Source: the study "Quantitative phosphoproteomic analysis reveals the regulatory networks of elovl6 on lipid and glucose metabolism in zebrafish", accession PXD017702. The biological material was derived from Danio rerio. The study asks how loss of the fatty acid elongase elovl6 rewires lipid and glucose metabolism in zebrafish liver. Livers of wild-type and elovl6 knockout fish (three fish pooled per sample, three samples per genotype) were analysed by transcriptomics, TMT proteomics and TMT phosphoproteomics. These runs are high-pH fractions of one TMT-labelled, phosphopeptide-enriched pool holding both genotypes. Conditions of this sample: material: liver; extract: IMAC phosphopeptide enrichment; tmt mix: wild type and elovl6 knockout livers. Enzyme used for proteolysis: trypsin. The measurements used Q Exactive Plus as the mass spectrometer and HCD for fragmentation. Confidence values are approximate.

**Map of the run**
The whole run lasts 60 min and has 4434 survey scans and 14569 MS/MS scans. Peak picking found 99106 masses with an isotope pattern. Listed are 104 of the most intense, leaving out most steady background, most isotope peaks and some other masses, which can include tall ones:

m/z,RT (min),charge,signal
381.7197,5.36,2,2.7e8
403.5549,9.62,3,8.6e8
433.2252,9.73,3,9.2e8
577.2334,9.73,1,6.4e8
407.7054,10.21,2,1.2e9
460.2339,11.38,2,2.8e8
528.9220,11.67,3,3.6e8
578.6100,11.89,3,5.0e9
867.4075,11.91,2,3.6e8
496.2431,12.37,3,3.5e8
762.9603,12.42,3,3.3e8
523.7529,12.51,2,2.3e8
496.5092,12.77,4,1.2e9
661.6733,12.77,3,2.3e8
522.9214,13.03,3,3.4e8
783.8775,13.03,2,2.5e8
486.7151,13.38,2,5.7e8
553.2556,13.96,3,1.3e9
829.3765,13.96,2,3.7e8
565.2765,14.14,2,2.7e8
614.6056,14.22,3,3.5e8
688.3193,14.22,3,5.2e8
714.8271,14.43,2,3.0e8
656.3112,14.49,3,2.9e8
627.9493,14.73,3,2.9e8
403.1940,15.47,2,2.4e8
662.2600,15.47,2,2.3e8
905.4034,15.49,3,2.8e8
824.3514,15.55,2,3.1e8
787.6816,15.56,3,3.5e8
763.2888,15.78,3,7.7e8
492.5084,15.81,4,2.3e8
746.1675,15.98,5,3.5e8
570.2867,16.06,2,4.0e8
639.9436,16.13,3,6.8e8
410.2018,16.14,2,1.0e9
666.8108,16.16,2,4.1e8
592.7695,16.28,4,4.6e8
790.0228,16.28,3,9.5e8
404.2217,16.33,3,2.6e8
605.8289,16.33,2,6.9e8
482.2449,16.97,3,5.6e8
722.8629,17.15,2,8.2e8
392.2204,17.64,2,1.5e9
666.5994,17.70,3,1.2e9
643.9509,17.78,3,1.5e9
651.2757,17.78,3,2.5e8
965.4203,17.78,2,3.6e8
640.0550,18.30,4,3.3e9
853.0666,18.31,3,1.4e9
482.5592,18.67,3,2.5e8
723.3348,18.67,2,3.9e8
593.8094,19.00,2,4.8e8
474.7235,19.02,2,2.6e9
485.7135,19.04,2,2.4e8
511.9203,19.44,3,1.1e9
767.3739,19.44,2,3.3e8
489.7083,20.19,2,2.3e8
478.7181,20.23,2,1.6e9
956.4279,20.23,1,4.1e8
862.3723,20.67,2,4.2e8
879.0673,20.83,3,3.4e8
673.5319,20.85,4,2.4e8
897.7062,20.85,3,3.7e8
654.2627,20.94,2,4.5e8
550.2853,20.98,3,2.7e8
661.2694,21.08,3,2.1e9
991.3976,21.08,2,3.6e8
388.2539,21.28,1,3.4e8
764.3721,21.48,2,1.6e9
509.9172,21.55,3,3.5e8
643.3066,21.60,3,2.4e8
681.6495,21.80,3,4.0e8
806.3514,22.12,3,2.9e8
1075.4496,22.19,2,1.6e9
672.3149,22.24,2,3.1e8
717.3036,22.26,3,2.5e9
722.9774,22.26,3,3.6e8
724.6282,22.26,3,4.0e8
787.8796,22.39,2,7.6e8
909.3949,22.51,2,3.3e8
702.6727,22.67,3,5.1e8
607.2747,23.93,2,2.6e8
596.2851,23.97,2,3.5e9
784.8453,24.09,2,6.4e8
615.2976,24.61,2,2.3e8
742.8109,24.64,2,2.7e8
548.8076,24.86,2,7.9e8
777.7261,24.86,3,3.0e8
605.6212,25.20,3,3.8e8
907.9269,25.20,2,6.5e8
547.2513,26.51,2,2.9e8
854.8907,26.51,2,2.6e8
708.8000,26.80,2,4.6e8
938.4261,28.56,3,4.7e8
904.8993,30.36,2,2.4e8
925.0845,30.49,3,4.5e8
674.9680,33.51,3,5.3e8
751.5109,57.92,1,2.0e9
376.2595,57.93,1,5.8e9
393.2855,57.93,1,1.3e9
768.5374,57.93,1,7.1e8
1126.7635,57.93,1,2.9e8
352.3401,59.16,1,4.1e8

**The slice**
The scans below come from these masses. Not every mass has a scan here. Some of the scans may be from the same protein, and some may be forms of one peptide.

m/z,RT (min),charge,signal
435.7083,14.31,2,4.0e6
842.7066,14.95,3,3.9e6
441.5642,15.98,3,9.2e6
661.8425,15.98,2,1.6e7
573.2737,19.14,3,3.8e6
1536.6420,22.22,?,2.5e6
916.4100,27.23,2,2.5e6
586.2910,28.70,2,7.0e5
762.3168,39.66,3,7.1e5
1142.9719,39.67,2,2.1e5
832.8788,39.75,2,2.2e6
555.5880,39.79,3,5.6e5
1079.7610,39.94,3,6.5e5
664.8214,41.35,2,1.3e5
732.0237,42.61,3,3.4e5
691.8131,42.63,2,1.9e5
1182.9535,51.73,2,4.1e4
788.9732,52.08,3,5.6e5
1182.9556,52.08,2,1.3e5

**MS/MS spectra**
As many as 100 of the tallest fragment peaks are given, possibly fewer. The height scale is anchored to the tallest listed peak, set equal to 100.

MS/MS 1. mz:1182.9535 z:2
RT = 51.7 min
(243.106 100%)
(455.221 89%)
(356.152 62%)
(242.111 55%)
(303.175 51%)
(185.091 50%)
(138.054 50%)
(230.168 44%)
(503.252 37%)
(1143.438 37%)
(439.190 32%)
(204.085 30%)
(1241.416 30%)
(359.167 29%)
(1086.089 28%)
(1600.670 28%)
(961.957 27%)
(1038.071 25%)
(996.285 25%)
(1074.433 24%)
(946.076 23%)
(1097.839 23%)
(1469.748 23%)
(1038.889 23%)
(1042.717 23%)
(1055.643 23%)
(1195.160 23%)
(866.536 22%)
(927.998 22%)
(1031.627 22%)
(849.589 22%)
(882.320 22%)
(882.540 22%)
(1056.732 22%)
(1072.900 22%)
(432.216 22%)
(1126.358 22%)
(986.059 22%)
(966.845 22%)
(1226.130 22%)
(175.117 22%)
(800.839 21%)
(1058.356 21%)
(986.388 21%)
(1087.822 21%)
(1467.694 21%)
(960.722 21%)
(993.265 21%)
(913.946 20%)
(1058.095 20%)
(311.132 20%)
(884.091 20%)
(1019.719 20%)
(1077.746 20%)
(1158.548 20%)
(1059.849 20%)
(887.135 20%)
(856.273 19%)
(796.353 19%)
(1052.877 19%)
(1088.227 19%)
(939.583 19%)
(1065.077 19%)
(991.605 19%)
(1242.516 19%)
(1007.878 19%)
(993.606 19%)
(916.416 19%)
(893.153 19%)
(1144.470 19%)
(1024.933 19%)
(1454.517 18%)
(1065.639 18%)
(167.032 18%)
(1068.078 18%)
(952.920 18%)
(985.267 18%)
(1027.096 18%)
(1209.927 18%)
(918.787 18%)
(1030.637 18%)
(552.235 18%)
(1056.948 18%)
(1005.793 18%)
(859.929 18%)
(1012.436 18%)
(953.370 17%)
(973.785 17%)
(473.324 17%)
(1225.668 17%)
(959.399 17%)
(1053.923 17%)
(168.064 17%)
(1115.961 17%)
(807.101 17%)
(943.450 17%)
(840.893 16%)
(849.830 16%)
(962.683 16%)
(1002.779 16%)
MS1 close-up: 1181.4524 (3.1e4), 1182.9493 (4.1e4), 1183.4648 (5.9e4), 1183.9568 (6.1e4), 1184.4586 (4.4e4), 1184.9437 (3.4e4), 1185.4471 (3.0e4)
Peak identities: 243.106 int(AGN), 455.221 b5, 356.152 b4, 242.111 b3, 303.175 y2, 185.091 b2, 503.252 y4, 1241.416 y10-H3PO4, 359.167 int(NPF), 432.216 y3, 175.117 y1, 796.353 b8-NH3, 1454.517 y12-H3PO4, 552.235 b6-NH3, 959.399 y8-H3PO4, 849.830 y14-H3PO4++
ID: (+42.01)-AAGNVNPFNVS(+79.97)DS(+79.97)EEEAEQR
Est. probability: 99%
Alternatives: none close
From: LisH domain and HEAT repeat-containing protein KIAA1468 (relch, A0A8M6YY20)

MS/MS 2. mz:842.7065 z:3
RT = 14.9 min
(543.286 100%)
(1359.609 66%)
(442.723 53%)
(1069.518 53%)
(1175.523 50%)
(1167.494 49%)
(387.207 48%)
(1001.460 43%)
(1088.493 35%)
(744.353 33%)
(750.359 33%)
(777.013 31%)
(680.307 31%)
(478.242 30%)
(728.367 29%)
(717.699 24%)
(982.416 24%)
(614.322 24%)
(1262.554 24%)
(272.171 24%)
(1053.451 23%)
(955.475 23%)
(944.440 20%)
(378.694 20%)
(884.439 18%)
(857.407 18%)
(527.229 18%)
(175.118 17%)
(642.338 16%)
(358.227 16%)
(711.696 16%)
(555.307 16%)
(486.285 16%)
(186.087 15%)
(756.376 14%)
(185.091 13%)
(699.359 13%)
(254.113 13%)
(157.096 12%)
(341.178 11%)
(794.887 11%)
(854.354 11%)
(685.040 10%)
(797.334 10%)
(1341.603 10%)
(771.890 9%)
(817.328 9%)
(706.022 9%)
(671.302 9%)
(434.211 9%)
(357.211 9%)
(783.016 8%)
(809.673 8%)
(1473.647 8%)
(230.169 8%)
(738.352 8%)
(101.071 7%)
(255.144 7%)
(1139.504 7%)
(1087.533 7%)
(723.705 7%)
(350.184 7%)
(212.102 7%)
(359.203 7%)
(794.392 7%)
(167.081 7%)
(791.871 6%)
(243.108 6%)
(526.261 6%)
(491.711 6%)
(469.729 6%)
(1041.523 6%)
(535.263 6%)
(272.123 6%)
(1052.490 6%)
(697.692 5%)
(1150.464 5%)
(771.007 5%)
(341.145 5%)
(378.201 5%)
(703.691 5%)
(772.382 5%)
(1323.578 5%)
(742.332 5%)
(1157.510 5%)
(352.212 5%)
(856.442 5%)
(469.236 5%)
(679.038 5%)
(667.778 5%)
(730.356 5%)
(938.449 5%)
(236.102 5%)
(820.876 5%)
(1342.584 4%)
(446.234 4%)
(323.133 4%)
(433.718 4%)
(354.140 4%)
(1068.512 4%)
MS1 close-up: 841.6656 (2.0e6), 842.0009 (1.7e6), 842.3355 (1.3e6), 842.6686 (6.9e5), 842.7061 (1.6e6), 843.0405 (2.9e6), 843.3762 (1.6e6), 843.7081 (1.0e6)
Peak identities: 543.286 y5, 1359.609 y14, 1069.518 b9-H3PO4, 1175.523 y12, 1167.494 b9, 1001.460 y10, 1088.493 y11, 680.307 y14++, 728.367 y7, 982.416 b7, 614.322 y6, 1262.554 y13, 272.171 y2, 1053.451 b8, 955.475 b8-H3PO4, 944.440 y9, 884.439 b7-H3PO4, 857.407 y8, 175.118 y1, 642.338 b4-H3PO4, 358.227 b1, 555.307 b3-H3PO4, 486.285 b2, 186.087 int(GQ), 756.376 b6-H3PO4, 185.091 int(PS), 699.359 b5-H3PO4, 254.113 int(PSS-H2O), 157.096 int(PS-CO), 854.354 b6, 797.334 b5, 1341.603 y14-H2O, 671.302 y14-H2O++, 1473.647 y15, 230.169 intact tag, 101.071 imm Q, 255.144 y2-NH3, 1139.504 a9, 212.102 int(NP), 359.203 y3, 167.081 int(PS-H2O), 243.108 int(GGQ), 526.261 y5-NH3, 272.123 int(PSS), 1150.464 b9-NH3, 1157.510 y12-H2O, 1342.584 y14-NH3, 446.234 y4
ID: (+229.16)-QQS(+79.97)SGGQANPSSSGSENAPSSPR
Est. probability: 85%
Alternatives: (+229.16)-QQSS(+79.97)GGQANPSSSGSENAPSSPR, probability 10%
From: FHF complex subunit HOOK-interacting protein 1B (fhip1b, B0V207)

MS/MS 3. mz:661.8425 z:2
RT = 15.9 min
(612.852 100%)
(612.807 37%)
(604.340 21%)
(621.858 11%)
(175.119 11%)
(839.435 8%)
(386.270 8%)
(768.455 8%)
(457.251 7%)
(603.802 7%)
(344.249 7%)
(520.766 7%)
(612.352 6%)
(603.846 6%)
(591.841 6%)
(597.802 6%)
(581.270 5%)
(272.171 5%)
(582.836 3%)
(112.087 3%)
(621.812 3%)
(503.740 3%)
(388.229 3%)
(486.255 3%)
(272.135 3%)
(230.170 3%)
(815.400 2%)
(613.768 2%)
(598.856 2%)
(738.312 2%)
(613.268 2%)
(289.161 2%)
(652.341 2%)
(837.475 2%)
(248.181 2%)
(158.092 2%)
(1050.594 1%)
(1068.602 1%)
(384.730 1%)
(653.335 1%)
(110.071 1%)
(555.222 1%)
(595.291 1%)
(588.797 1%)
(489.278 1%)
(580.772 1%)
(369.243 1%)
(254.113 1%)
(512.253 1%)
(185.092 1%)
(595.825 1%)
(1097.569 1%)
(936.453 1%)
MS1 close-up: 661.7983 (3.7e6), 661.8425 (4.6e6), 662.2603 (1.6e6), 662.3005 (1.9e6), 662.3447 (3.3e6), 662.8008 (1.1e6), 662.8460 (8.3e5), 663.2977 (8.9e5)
Peak identities: 612.852 prec-H3PO4++, 175.119 y1, 839.435 y8-H3PO4, 386.270 b1, 768.455 b5, 457.251 y4-H3PO4, 112.087 imm R-NH3, 388.229 y3, 272.135 y2-NH3, 230.170 intact tag, 289.161 y2, 837.475 b6-H3PO4, 158.092 y1-NH3, 1050.594 b8-H3PO4, 384.730 b5++, 555.222 y4
ID: (+229.16)-RPLGDS(+79.97)VNR
Est. probability: 99%
Alternatives: none close
From: Neurobeachin-like protein 1 isoform X1 (nbeal1, A0ACD6B7C0)

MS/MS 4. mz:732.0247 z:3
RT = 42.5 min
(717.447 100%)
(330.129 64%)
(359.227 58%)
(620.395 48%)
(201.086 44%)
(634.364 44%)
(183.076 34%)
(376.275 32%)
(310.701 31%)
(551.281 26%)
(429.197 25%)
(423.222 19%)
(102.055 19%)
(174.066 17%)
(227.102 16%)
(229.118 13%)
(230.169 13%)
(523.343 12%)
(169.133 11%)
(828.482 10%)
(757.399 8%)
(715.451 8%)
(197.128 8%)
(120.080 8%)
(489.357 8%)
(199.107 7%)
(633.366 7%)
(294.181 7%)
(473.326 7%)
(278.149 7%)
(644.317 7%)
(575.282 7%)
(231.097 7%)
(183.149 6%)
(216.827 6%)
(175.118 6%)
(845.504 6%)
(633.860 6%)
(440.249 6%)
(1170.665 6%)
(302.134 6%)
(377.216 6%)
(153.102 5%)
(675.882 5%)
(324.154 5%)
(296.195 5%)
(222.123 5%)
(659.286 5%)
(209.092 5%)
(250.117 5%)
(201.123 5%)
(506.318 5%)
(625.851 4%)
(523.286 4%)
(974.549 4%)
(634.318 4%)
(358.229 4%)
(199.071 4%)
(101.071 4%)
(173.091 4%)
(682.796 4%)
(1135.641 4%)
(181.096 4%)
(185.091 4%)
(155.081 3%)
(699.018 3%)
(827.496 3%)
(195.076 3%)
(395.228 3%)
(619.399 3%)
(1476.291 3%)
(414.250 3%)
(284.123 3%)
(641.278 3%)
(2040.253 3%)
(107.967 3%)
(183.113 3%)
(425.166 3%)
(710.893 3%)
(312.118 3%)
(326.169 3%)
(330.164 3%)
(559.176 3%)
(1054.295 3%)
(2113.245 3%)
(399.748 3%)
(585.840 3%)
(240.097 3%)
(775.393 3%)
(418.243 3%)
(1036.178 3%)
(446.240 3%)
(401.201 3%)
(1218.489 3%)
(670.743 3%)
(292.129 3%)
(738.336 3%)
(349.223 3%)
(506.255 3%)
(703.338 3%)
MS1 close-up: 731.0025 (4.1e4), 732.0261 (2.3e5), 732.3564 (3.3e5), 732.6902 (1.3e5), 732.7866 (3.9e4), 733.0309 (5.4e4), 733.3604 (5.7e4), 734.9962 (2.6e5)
Peak identities: 717.447 y4, 330.129 b3, 359.227 y4++, 620.395 y3, 201.086 b2, 634.364 y9++, 183.076 b2-H2O, 376.275 y1, 310.701 y3++, 551.281 int(PPVEQ), 429.197 b4, 423.222 int(PPVE), 102.055 a1, 229.118 int(EV), 230.169 intact tag, 523.343 y2, 169.133 int(PV-CO), 828.482 y5-NH3, 197.128 int(PV), 120.080 imm F, 294.181 int(PPV), 231.097 int(ET), 845.504 y5, 1170.665 y8, 302.134 a3, 675.882 y10-H3PO4++, 659.286 b6, 201.123 int(EV-CO), 506.318 y2-NH3, 625.851 y9-NH3++, 974.549 y6, 101.071 imm Q, 173.091 a2, 641.278 b6-H2O, 312.118 b3-H2O, 326.169 int(PVE), 330.164 int(VET), 585.840 y8++, 401.201 a4
ID: (+42.01)-SAEVETST(+79.97)PPVEQPPFK(+229.16)
Est. probability: 90%
Alternatives: (+42.01)-SAEVETS(+79.97)TPPVEQPPFK(+229.16), probability 10%
From: Disabled homolog 2 (si:ch211-204c21.1, A0A8M9P909)

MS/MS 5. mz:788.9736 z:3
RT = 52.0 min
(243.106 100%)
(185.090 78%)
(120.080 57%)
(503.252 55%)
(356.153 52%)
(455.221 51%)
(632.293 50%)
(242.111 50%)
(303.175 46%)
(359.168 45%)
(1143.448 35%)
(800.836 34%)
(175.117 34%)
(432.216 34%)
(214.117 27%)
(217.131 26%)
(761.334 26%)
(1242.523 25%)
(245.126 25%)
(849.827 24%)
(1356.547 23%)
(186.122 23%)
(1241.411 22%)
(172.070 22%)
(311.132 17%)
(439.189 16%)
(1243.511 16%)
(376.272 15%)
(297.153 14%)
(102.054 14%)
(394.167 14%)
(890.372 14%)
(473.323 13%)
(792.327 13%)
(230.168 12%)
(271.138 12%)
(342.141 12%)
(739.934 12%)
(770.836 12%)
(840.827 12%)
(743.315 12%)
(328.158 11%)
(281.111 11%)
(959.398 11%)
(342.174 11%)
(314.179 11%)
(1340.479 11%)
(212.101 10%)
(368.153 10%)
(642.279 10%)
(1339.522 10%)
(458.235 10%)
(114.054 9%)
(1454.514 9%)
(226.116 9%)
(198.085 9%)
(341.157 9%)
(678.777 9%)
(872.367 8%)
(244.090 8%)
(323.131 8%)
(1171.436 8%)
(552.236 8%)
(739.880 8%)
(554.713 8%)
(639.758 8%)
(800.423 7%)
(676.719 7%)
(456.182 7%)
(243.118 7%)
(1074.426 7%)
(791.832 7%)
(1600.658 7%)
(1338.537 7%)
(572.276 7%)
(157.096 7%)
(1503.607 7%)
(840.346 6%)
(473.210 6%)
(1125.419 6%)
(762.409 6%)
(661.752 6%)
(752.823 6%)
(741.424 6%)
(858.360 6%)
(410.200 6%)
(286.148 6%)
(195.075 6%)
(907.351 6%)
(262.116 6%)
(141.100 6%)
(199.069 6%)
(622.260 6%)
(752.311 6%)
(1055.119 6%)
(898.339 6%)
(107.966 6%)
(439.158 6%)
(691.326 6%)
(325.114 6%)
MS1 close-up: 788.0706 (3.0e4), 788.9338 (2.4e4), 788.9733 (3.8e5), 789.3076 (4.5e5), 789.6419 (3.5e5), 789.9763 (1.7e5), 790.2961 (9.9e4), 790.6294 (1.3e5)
Same neutral mass as scan 1, at another charge and at about the same time. Shared peaks include scan 1's b2, b3, b4, b5, y1, y2, y3 and y4.
Peak identities: 243.106 int(AGN), 185.090 b2, 120.080 imm F, 503.252 y4, 356.153 b4, 455.221 b5, 632.293 y5, 242.111 b3, 303.175 y2, 359.168 int(NPF), 175.117 y1, 432.216 y3, 214.117 a3, 217.131 int(PF-CO), 761.334 y6, 245.126 int(PF), 849.827 y14-H3PO4++, 1241.411 y10-H3PO4, 172.070 int(GN), 102.054 imm E, 890.372 y7, 271.138 int(GNV), 328.158 a4, 959.398 y8-H3PO4, 342.174 int(AGNV), 1340.479 y11-H3PO4, 212.101 int(NP), 458.235 int(VNPF), 114.054 b1, 872.367 y7-H2O, 552.236 b6-NH3, 1074.426 y9-H3PO4, 157.096 a2, 473.210 int(NPFN), 286.148 y2-NH3, 262.116 int(FN)
ID: (+42.01)-AAGNVNPFNVS(+79.97)DS(+79.97)EEEAEQR
Est. probability: 99%
Alternatives: none close
From: LisH domain and HEAT repeat-containing protein KIAA1468 (relch, A0A8M6YY20)

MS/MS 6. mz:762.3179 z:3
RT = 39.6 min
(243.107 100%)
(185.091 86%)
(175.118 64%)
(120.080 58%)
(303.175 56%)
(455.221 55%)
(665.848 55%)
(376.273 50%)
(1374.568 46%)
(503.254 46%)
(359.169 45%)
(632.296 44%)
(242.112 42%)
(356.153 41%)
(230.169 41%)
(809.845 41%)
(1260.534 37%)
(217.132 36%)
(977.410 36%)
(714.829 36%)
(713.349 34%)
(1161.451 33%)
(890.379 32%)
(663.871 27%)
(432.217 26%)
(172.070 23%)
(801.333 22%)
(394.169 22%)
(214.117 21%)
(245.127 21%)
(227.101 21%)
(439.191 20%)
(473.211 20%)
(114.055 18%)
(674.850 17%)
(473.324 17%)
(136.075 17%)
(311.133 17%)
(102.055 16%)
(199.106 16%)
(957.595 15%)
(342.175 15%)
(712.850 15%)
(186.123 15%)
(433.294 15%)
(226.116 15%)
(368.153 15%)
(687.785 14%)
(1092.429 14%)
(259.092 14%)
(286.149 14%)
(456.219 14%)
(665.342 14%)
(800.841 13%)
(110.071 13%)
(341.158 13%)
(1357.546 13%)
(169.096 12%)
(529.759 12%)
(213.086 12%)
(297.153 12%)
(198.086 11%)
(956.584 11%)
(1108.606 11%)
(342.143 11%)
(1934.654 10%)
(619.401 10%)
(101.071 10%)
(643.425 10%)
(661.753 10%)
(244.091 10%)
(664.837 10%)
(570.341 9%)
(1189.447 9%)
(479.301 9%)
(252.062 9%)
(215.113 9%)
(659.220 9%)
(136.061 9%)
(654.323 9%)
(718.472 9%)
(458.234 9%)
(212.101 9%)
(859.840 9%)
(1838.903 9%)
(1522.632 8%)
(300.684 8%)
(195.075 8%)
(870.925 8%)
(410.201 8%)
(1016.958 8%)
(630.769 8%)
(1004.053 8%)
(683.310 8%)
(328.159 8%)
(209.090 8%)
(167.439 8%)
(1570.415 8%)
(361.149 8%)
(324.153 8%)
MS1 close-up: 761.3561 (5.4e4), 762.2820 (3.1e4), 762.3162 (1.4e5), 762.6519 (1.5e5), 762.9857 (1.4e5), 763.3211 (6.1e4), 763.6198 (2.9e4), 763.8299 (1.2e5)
Relative to scan 1, the neutral mass is about 79.96 Da lighter. Recurring here: scan 1's b2, b3, b4, b5, y1, y2, y3 and y4.
Peak identities: 243.107 int(AGN), 185.091 b2, 175.118 y1, 120.080 imm F, 303.175 y2, 455.221 b5, 1374.568 y12-H3PO4, 503.254 y4, 359.169 int(NPF), 632.296 y5, 242.112 b3, 356.153 b4, 809.845 y14-H3PO4++, 1260.534 y11-H3PO4, 977.410 y8, 1161.451 y10-H3PO4, 890.379 y7, 432.217 y3, 214.117 a3, 473.211 int(NPFN), 114.055 b1, 102.055 imm E, 342.175 int(AGNV), 687.785 y12-H3PO4++, 1092.429 y9, 286.149 y2-NH3, 101.071 imm Q, 458.234 int(VNPF), 630.769 y11-H3PO4++, 328.159 a4
ID: (+42.01)-AAGNVNPFNVS(+79.97)DSEEEAEQR
Est. probability: 99%
Alternatives: none close
From: LisH domain and HEAT repeat-containing protein KIAA1468 (relch, A0A8M6YY20)

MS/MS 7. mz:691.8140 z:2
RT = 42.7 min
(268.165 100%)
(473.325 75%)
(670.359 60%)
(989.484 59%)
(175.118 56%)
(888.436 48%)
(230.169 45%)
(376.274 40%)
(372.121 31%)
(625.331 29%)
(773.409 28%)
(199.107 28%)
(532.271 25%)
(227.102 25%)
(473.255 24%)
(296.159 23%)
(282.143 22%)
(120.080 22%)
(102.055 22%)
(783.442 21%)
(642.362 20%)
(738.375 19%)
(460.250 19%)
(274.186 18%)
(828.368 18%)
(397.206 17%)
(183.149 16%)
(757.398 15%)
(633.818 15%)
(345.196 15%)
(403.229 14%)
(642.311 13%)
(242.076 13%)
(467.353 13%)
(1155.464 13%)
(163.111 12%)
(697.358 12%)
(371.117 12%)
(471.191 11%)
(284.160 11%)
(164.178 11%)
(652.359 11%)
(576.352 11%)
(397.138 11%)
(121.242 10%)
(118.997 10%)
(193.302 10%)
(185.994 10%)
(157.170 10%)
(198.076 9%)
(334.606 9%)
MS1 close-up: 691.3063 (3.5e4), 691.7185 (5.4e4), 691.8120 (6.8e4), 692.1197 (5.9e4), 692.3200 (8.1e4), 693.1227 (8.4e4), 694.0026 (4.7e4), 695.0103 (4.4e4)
Peak identities: 989.484 y8, 175.118 y1, 888.436 y7, 773.409 y6, 532.271 y4, 296.159 b3-H3PO4, 102.055 imm E, 274.186 y2, 397.206 b4-H3PO4, 403.229 y3
ID: (+42.01)-AS(+79.97)LTDQLEEVR
Est. probability: 99%
Alternatives: none close
From: E3 ubiquitin-protein ligase RNF31 (rnf31, A0AC58HKG8)

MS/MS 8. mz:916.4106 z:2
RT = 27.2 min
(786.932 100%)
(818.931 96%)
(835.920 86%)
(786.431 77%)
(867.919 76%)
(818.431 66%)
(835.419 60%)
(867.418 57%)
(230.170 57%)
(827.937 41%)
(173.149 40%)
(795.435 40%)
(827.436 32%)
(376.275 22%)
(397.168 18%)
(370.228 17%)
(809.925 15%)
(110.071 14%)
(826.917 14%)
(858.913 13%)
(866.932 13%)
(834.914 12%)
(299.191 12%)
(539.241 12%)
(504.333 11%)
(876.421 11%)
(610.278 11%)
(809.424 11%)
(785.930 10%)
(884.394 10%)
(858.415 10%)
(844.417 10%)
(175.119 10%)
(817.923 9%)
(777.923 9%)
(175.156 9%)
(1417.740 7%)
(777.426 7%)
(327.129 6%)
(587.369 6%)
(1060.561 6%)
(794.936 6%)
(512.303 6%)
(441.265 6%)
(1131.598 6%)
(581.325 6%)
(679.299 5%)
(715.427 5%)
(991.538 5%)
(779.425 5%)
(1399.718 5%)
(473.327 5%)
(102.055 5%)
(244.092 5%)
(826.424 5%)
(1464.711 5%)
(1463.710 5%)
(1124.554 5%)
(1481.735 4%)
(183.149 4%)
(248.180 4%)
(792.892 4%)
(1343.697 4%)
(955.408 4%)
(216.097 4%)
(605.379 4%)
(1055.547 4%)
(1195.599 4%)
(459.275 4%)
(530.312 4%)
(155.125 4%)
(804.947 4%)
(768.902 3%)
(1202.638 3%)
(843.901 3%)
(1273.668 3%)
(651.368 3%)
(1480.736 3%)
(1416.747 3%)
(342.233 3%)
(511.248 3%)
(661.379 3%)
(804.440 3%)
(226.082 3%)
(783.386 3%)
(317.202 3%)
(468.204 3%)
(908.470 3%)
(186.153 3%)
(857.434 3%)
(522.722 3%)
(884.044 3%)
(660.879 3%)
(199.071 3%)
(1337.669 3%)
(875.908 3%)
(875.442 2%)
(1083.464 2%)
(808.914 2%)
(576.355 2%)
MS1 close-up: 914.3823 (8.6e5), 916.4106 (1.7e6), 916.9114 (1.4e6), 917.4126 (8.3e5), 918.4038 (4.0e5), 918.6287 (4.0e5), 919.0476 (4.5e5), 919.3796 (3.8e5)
Peak identities: no ion series assigned
ID: unknown

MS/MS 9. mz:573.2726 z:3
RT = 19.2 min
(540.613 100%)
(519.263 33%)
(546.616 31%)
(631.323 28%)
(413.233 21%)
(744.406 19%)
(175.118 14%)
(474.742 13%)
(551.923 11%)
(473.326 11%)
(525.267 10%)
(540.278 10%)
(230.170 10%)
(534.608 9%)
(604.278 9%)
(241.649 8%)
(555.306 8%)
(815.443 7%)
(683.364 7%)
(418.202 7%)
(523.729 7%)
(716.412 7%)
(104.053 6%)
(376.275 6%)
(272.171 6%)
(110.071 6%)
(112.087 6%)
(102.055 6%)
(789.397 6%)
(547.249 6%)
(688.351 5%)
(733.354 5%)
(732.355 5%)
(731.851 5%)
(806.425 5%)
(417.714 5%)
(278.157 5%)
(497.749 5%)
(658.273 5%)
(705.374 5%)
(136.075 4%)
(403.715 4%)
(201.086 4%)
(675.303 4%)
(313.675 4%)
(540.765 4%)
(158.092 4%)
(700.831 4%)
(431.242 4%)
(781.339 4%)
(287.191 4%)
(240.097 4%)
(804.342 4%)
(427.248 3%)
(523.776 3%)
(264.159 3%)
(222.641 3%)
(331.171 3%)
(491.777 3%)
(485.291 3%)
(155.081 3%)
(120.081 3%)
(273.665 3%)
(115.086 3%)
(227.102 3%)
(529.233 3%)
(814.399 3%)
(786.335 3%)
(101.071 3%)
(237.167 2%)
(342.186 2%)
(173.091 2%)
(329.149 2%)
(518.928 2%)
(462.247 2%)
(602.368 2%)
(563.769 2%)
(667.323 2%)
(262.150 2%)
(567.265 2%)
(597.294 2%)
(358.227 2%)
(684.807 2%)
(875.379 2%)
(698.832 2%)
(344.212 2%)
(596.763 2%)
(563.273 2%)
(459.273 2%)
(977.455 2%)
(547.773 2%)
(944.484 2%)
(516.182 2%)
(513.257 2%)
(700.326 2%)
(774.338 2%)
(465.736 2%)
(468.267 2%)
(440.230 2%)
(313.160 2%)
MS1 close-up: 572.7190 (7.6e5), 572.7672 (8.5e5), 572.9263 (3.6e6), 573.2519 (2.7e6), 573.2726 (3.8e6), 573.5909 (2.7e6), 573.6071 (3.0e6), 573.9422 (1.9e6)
Peak identities: 540.613 prec-H3PO4+++, 631.323 y5-NH3, 175.118 y1, 230.170 intact tag, 555.306 b4-H3PO4, 683.364 b6-H3PO4, 104.053 imm M, 272.171 y2, 112.087 imm R-NH3, 789.397 y7-NH3, 688.351 y6-NH3, 806.425 y7, 497.749 y9++, 705.374 y6, 136.075 imm Y, 403.715 y7++, 158.092 y1-NH3, 781.339 b6, 287.191 b1, 427.248 b3-H3PO4, 485.291 y4, 814.399 b7-H3PO4, 101.071 imm Q, 667.323 y13-H3PO4++, 567.265 prec-H2O+++, 597.294 y11++, 358.227 b2, 977.455 y9-NH3, 468.267 y4-NH3
ID: (+229.16)-GAS(+79.97)QAGMTGYGRPR
Est. probability: 99%
Alternatives: none close
From: Transgelin (tagln, A0A8M9QHD6)

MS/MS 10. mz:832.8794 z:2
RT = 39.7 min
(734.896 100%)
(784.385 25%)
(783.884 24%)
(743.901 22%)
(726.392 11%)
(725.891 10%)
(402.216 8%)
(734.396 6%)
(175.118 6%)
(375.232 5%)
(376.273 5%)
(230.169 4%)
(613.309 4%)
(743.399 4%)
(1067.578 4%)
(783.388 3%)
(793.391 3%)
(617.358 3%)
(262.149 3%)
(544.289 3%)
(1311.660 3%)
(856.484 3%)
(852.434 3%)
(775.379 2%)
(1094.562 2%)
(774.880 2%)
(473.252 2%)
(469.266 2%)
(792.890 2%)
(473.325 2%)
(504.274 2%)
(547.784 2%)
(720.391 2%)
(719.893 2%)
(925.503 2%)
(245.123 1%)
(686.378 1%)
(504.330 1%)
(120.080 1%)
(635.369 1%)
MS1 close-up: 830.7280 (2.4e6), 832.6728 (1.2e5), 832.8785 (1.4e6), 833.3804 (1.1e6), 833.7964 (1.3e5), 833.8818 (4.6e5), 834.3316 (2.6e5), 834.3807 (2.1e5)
Peak identities: 784.385 prec-H3PO4++ isotope, 783.884 prec-H3PO4++, 726.392 b6-H3PO4, 402.216 b2, 175.118 y1, 375.232 y3, 230.169 intact tag, 613.309 b5-H3PO4, 743.399 y7-H3PO4, 617.358 y5, 262.149 y2, 544.289 b4, 856.484 y8-H3PO4, 473.252 b3, 504.274 y4, 245.123 y2-NH3, 686.378 y6-H3PO4
ID: (+229.16)-GDAAS(+79.97)LGS(+79.97)LELSR
Est. probability: 99%
Alternatives: none close
From: Neurobeachin-like protein 1 isoform X1 (nbeal1, A0ACD6B7C0)

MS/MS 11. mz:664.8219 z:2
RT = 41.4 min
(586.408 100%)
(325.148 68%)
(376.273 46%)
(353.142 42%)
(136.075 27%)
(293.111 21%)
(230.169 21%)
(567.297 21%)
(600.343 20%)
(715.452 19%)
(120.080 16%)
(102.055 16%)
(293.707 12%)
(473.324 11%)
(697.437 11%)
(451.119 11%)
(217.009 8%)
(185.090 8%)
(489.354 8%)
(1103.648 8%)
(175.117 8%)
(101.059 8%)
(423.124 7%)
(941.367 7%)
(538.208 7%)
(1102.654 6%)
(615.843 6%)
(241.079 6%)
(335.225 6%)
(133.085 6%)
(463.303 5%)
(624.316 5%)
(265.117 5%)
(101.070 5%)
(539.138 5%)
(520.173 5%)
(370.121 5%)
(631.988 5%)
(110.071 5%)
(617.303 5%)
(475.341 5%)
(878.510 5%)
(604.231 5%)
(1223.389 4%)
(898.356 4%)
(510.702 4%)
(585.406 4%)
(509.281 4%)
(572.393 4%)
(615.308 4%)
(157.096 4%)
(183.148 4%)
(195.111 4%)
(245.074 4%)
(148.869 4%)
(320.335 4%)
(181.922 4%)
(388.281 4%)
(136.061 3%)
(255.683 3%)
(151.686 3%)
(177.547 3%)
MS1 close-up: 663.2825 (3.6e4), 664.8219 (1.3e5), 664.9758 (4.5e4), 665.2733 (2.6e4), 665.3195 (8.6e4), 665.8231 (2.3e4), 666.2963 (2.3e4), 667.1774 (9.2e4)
Peak identities: no ion series assigned
ID: no peptide assigned

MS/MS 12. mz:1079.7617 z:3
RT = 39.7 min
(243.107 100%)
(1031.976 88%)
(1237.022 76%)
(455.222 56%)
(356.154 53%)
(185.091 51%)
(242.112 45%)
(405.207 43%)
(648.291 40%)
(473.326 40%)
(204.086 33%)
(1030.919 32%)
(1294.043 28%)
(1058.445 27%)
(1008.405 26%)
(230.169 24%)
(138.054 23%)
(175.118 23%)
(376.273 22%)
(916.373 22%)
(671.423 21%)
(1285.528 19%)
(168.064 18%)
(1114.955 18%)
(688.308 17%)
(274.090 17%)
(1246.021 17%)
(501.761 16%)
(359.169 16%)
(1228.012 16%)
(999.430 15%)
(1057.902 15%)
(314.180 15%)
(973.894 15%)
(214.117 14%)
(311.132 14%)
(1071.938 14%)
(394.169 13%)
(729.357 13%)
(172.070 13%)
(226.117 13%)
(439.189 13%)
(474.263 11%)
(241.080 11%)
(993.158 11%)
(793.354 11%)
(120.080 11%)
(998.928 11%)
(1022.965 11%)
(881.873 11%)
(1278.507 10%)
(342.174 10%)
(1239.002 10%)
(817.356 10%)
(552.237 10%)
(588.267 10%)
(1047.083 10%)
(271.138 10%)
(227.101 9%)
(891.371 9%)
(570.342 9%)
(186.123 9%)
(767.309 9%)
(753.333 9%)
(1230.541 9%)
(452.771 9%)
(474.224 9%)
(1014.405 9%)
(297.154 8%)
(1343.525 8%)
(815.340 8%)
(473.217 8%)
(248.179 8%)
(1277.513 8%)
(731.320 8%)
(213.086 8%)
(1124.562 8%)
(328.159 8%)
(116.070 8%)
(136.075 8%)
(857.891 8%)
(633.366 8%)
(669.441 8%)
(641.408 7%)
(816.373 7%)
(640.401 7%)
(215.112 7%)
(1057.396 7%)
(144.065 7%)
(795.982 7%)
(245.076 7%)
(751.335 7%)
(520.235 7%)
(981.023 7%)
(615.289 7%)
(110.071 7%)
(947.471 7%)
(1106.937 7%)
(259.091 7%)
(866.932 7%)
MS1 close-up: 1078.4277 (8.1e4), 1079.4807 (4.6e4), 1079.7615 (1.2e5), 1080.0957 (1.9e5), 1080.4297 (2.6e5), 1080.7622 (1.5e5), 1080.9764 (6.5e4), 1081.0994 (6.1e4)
Relative to scan 5, the neutral mass is about 872.36 Da heavier. Recurring here: scan 5's b2, b3, b4, b5 and y1.
Peak identities: 243.107 int(AGN), 455.222 b5, 356.154 b4, 185.091 b2, 242.112 b3, 405.207 y3, 648.291 y6, 175.118 y1, 688.308 y12++, 359.169 int(NPF), 1057.902 y18-H3PO4++ isotope, 973.894 y17-H3PO4++, 214.117 a3, 120.080 imm F, 881.873 y15++, 342.174 int(AGNV), 817.356 y14++, 552.237 b6-NH3, 588.267 y10++, 271.138 int(GNV), 891.371 y8, 328.159 a4, 1057.396 y18-H3PO4++, 520.235 y4, 1106.937 y19-H3PO4++
ID: (+42.01)-AAGNVNPFNVS(+79.97)DS(+79.97)EEEAEQRQDGADTER
Est. probability: 99%
Alternatives: none close
From: LisH domain and HEAT repeat-containing protein KIAA1468 (relch, A0A8M6YY20)

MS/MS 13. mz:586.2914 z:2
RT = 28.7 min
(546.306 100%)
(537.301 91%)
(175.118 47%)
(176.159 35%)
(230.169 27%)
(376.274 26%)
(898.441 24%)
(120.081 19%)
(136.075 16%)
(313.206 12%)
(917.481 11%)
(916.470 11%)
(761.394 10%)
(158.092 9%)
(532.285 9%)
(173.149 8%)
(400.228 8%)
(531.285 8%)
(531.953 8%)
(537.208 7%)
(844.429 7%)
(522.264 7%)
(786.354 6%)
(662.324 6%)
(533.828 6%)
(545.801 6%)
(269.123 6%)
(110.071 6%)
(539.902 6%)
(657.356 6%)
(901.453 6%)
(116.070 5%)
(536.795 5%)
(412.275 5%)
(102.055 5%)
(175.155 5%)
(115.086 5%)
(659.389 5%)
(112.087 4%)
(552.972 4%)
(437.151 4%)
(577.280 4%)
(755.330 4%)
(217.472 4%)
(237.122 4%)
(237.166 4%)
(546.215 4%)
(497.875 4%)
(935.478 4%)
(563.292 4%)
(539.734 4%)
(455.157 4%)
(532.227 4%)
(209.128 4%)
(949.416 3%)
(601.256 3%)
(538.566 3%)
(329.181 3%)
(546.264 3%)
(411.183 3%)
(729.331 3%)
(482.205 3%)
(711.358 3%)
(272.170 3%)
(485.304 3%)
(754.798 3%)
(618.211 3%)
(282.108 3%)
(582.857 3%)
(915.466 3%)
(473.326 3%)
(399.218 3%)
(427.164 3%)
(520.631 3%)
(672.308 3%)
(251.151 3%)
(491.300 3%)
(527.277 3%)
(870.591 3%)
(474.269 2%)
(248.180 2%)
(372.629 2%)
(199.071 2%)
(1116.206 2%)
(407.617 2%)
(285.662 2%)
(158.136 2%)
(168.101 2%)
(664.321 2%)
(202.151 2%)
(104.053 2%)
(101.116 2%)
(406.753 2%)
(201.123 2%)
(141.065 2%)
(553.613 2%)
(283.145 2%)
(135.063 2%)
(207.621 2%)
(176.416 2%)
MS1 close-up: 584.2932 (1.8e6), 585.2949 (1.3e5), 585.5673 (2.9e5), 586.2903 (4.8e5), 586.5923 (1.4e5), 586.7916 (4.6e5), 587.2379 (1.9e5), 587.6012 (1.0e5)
Peak identities: 537.301 prec-H3PO4++, 175.118 y1, 230.169 intact tag, 761.394 y7, 158.092 y1-NH3, 531.285 y5, 662.324 y6, 657.356 b5-H3PO4, 412.275 b2-H3PO4, 102.055 imm E, 112.087 imm R-NH3, 577.280 prec-H2O++, 755.330 b5, 411.183 b1, 474.269 y4, 104.053 imm M
ID: (+229.16)-T(+79.97)VMGGLER
Est. probability: 90%
Alternatives: none close
From: Hemoglobin subunit beta-1 (ba1, Q90486) (or a close relative)

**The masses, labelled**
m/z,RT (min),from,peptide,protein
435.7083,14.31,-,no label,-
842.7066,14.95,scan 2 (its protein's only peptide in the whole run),(+229.16)-QQS(+79.97)SGGQANPSSSGSENAPSSPR (site uncertain),fhip1b (rests on one peptide)
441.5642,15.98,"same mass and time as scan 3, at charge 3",(+229.16)-RPLGDS(+79.97)VNR,nbeal1
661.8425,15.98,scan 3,(+229.16)-RPLGDS(+79.97)VNR,nbeal1
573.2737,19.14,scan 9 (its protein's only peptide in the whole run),(+229.16)-GAS(+79.97)QAGMTGYGRPR,tagln (rests on one peptide)
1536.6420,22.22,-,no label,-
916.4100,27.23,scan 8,no label,-
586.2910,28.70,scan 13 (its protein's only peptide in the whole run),(+229.16)-T(+79.97)VMGGLER,ba1 (or a close relative) (rests on one peptide)
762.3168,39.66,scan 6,(+42.01)-AAGNVNPFNVS(+79.97)DSEEEAEQR,relch
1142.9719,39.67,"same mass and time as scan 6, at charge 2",(+42.01)-AAGNVNPFNVS(+79.97)DSEEEAEQR,relch
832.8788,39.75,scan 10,(+229.16)-GDAAS(+79.97)LGS(+79.97)LELSR,nbeal1
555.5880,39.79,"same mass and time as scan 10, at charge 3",(+229.16)-GDAAS(+79.97)LGS(+79.97)LELSR,nbeal1
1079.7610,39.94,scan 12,(+42.01)-AAGNVNPFNVS(+79.97)DS(+79.97)EEEAEQRQDGADTER,relch
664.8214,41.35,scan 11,no label,-
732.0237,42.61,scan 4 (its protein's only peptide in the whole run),(+42.01)-SAEVETST(+79.97)PPVEQPPFK(+229.16) (site uncertain),si:ch211-204c21.1 (rests on one peptide)
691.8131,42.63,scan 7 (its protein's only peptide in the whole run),(+42.01)-AS(+79.97)LTDQLEEVR,rnf31 (rests on one peptide)
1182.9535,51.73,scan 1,(+42.01)-AAGNVNPFNVS(+79.97)DS(+79.97)EEEAEQR,relch
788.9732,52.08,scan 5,(+42.01)-AAGNVNPFNVS(+79.97)DS(+79.97)EEEAEQR,relch
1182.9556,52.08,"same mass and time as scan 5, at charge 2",(+42.01)-AAGNVNPFNVS(+79.97)DS(+79.97)EEEAEQR,relch

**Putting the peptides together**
- Scans 1, 5, 6 and 12: 2 peptides of LisH domain and HEAT repeat-containing protein KIAA1468 (relch, A0A8M6YY20). These scans cover residues 2-29 of its 1214 residues.
- Scans 3 and 10: 2 peptides of Neurobeachin-like protein 1 isoform X1 (nbeal1, A0ACD6B7C0). These scans cover residues 1323-1335 and 1349-1357 of its 2723 residues.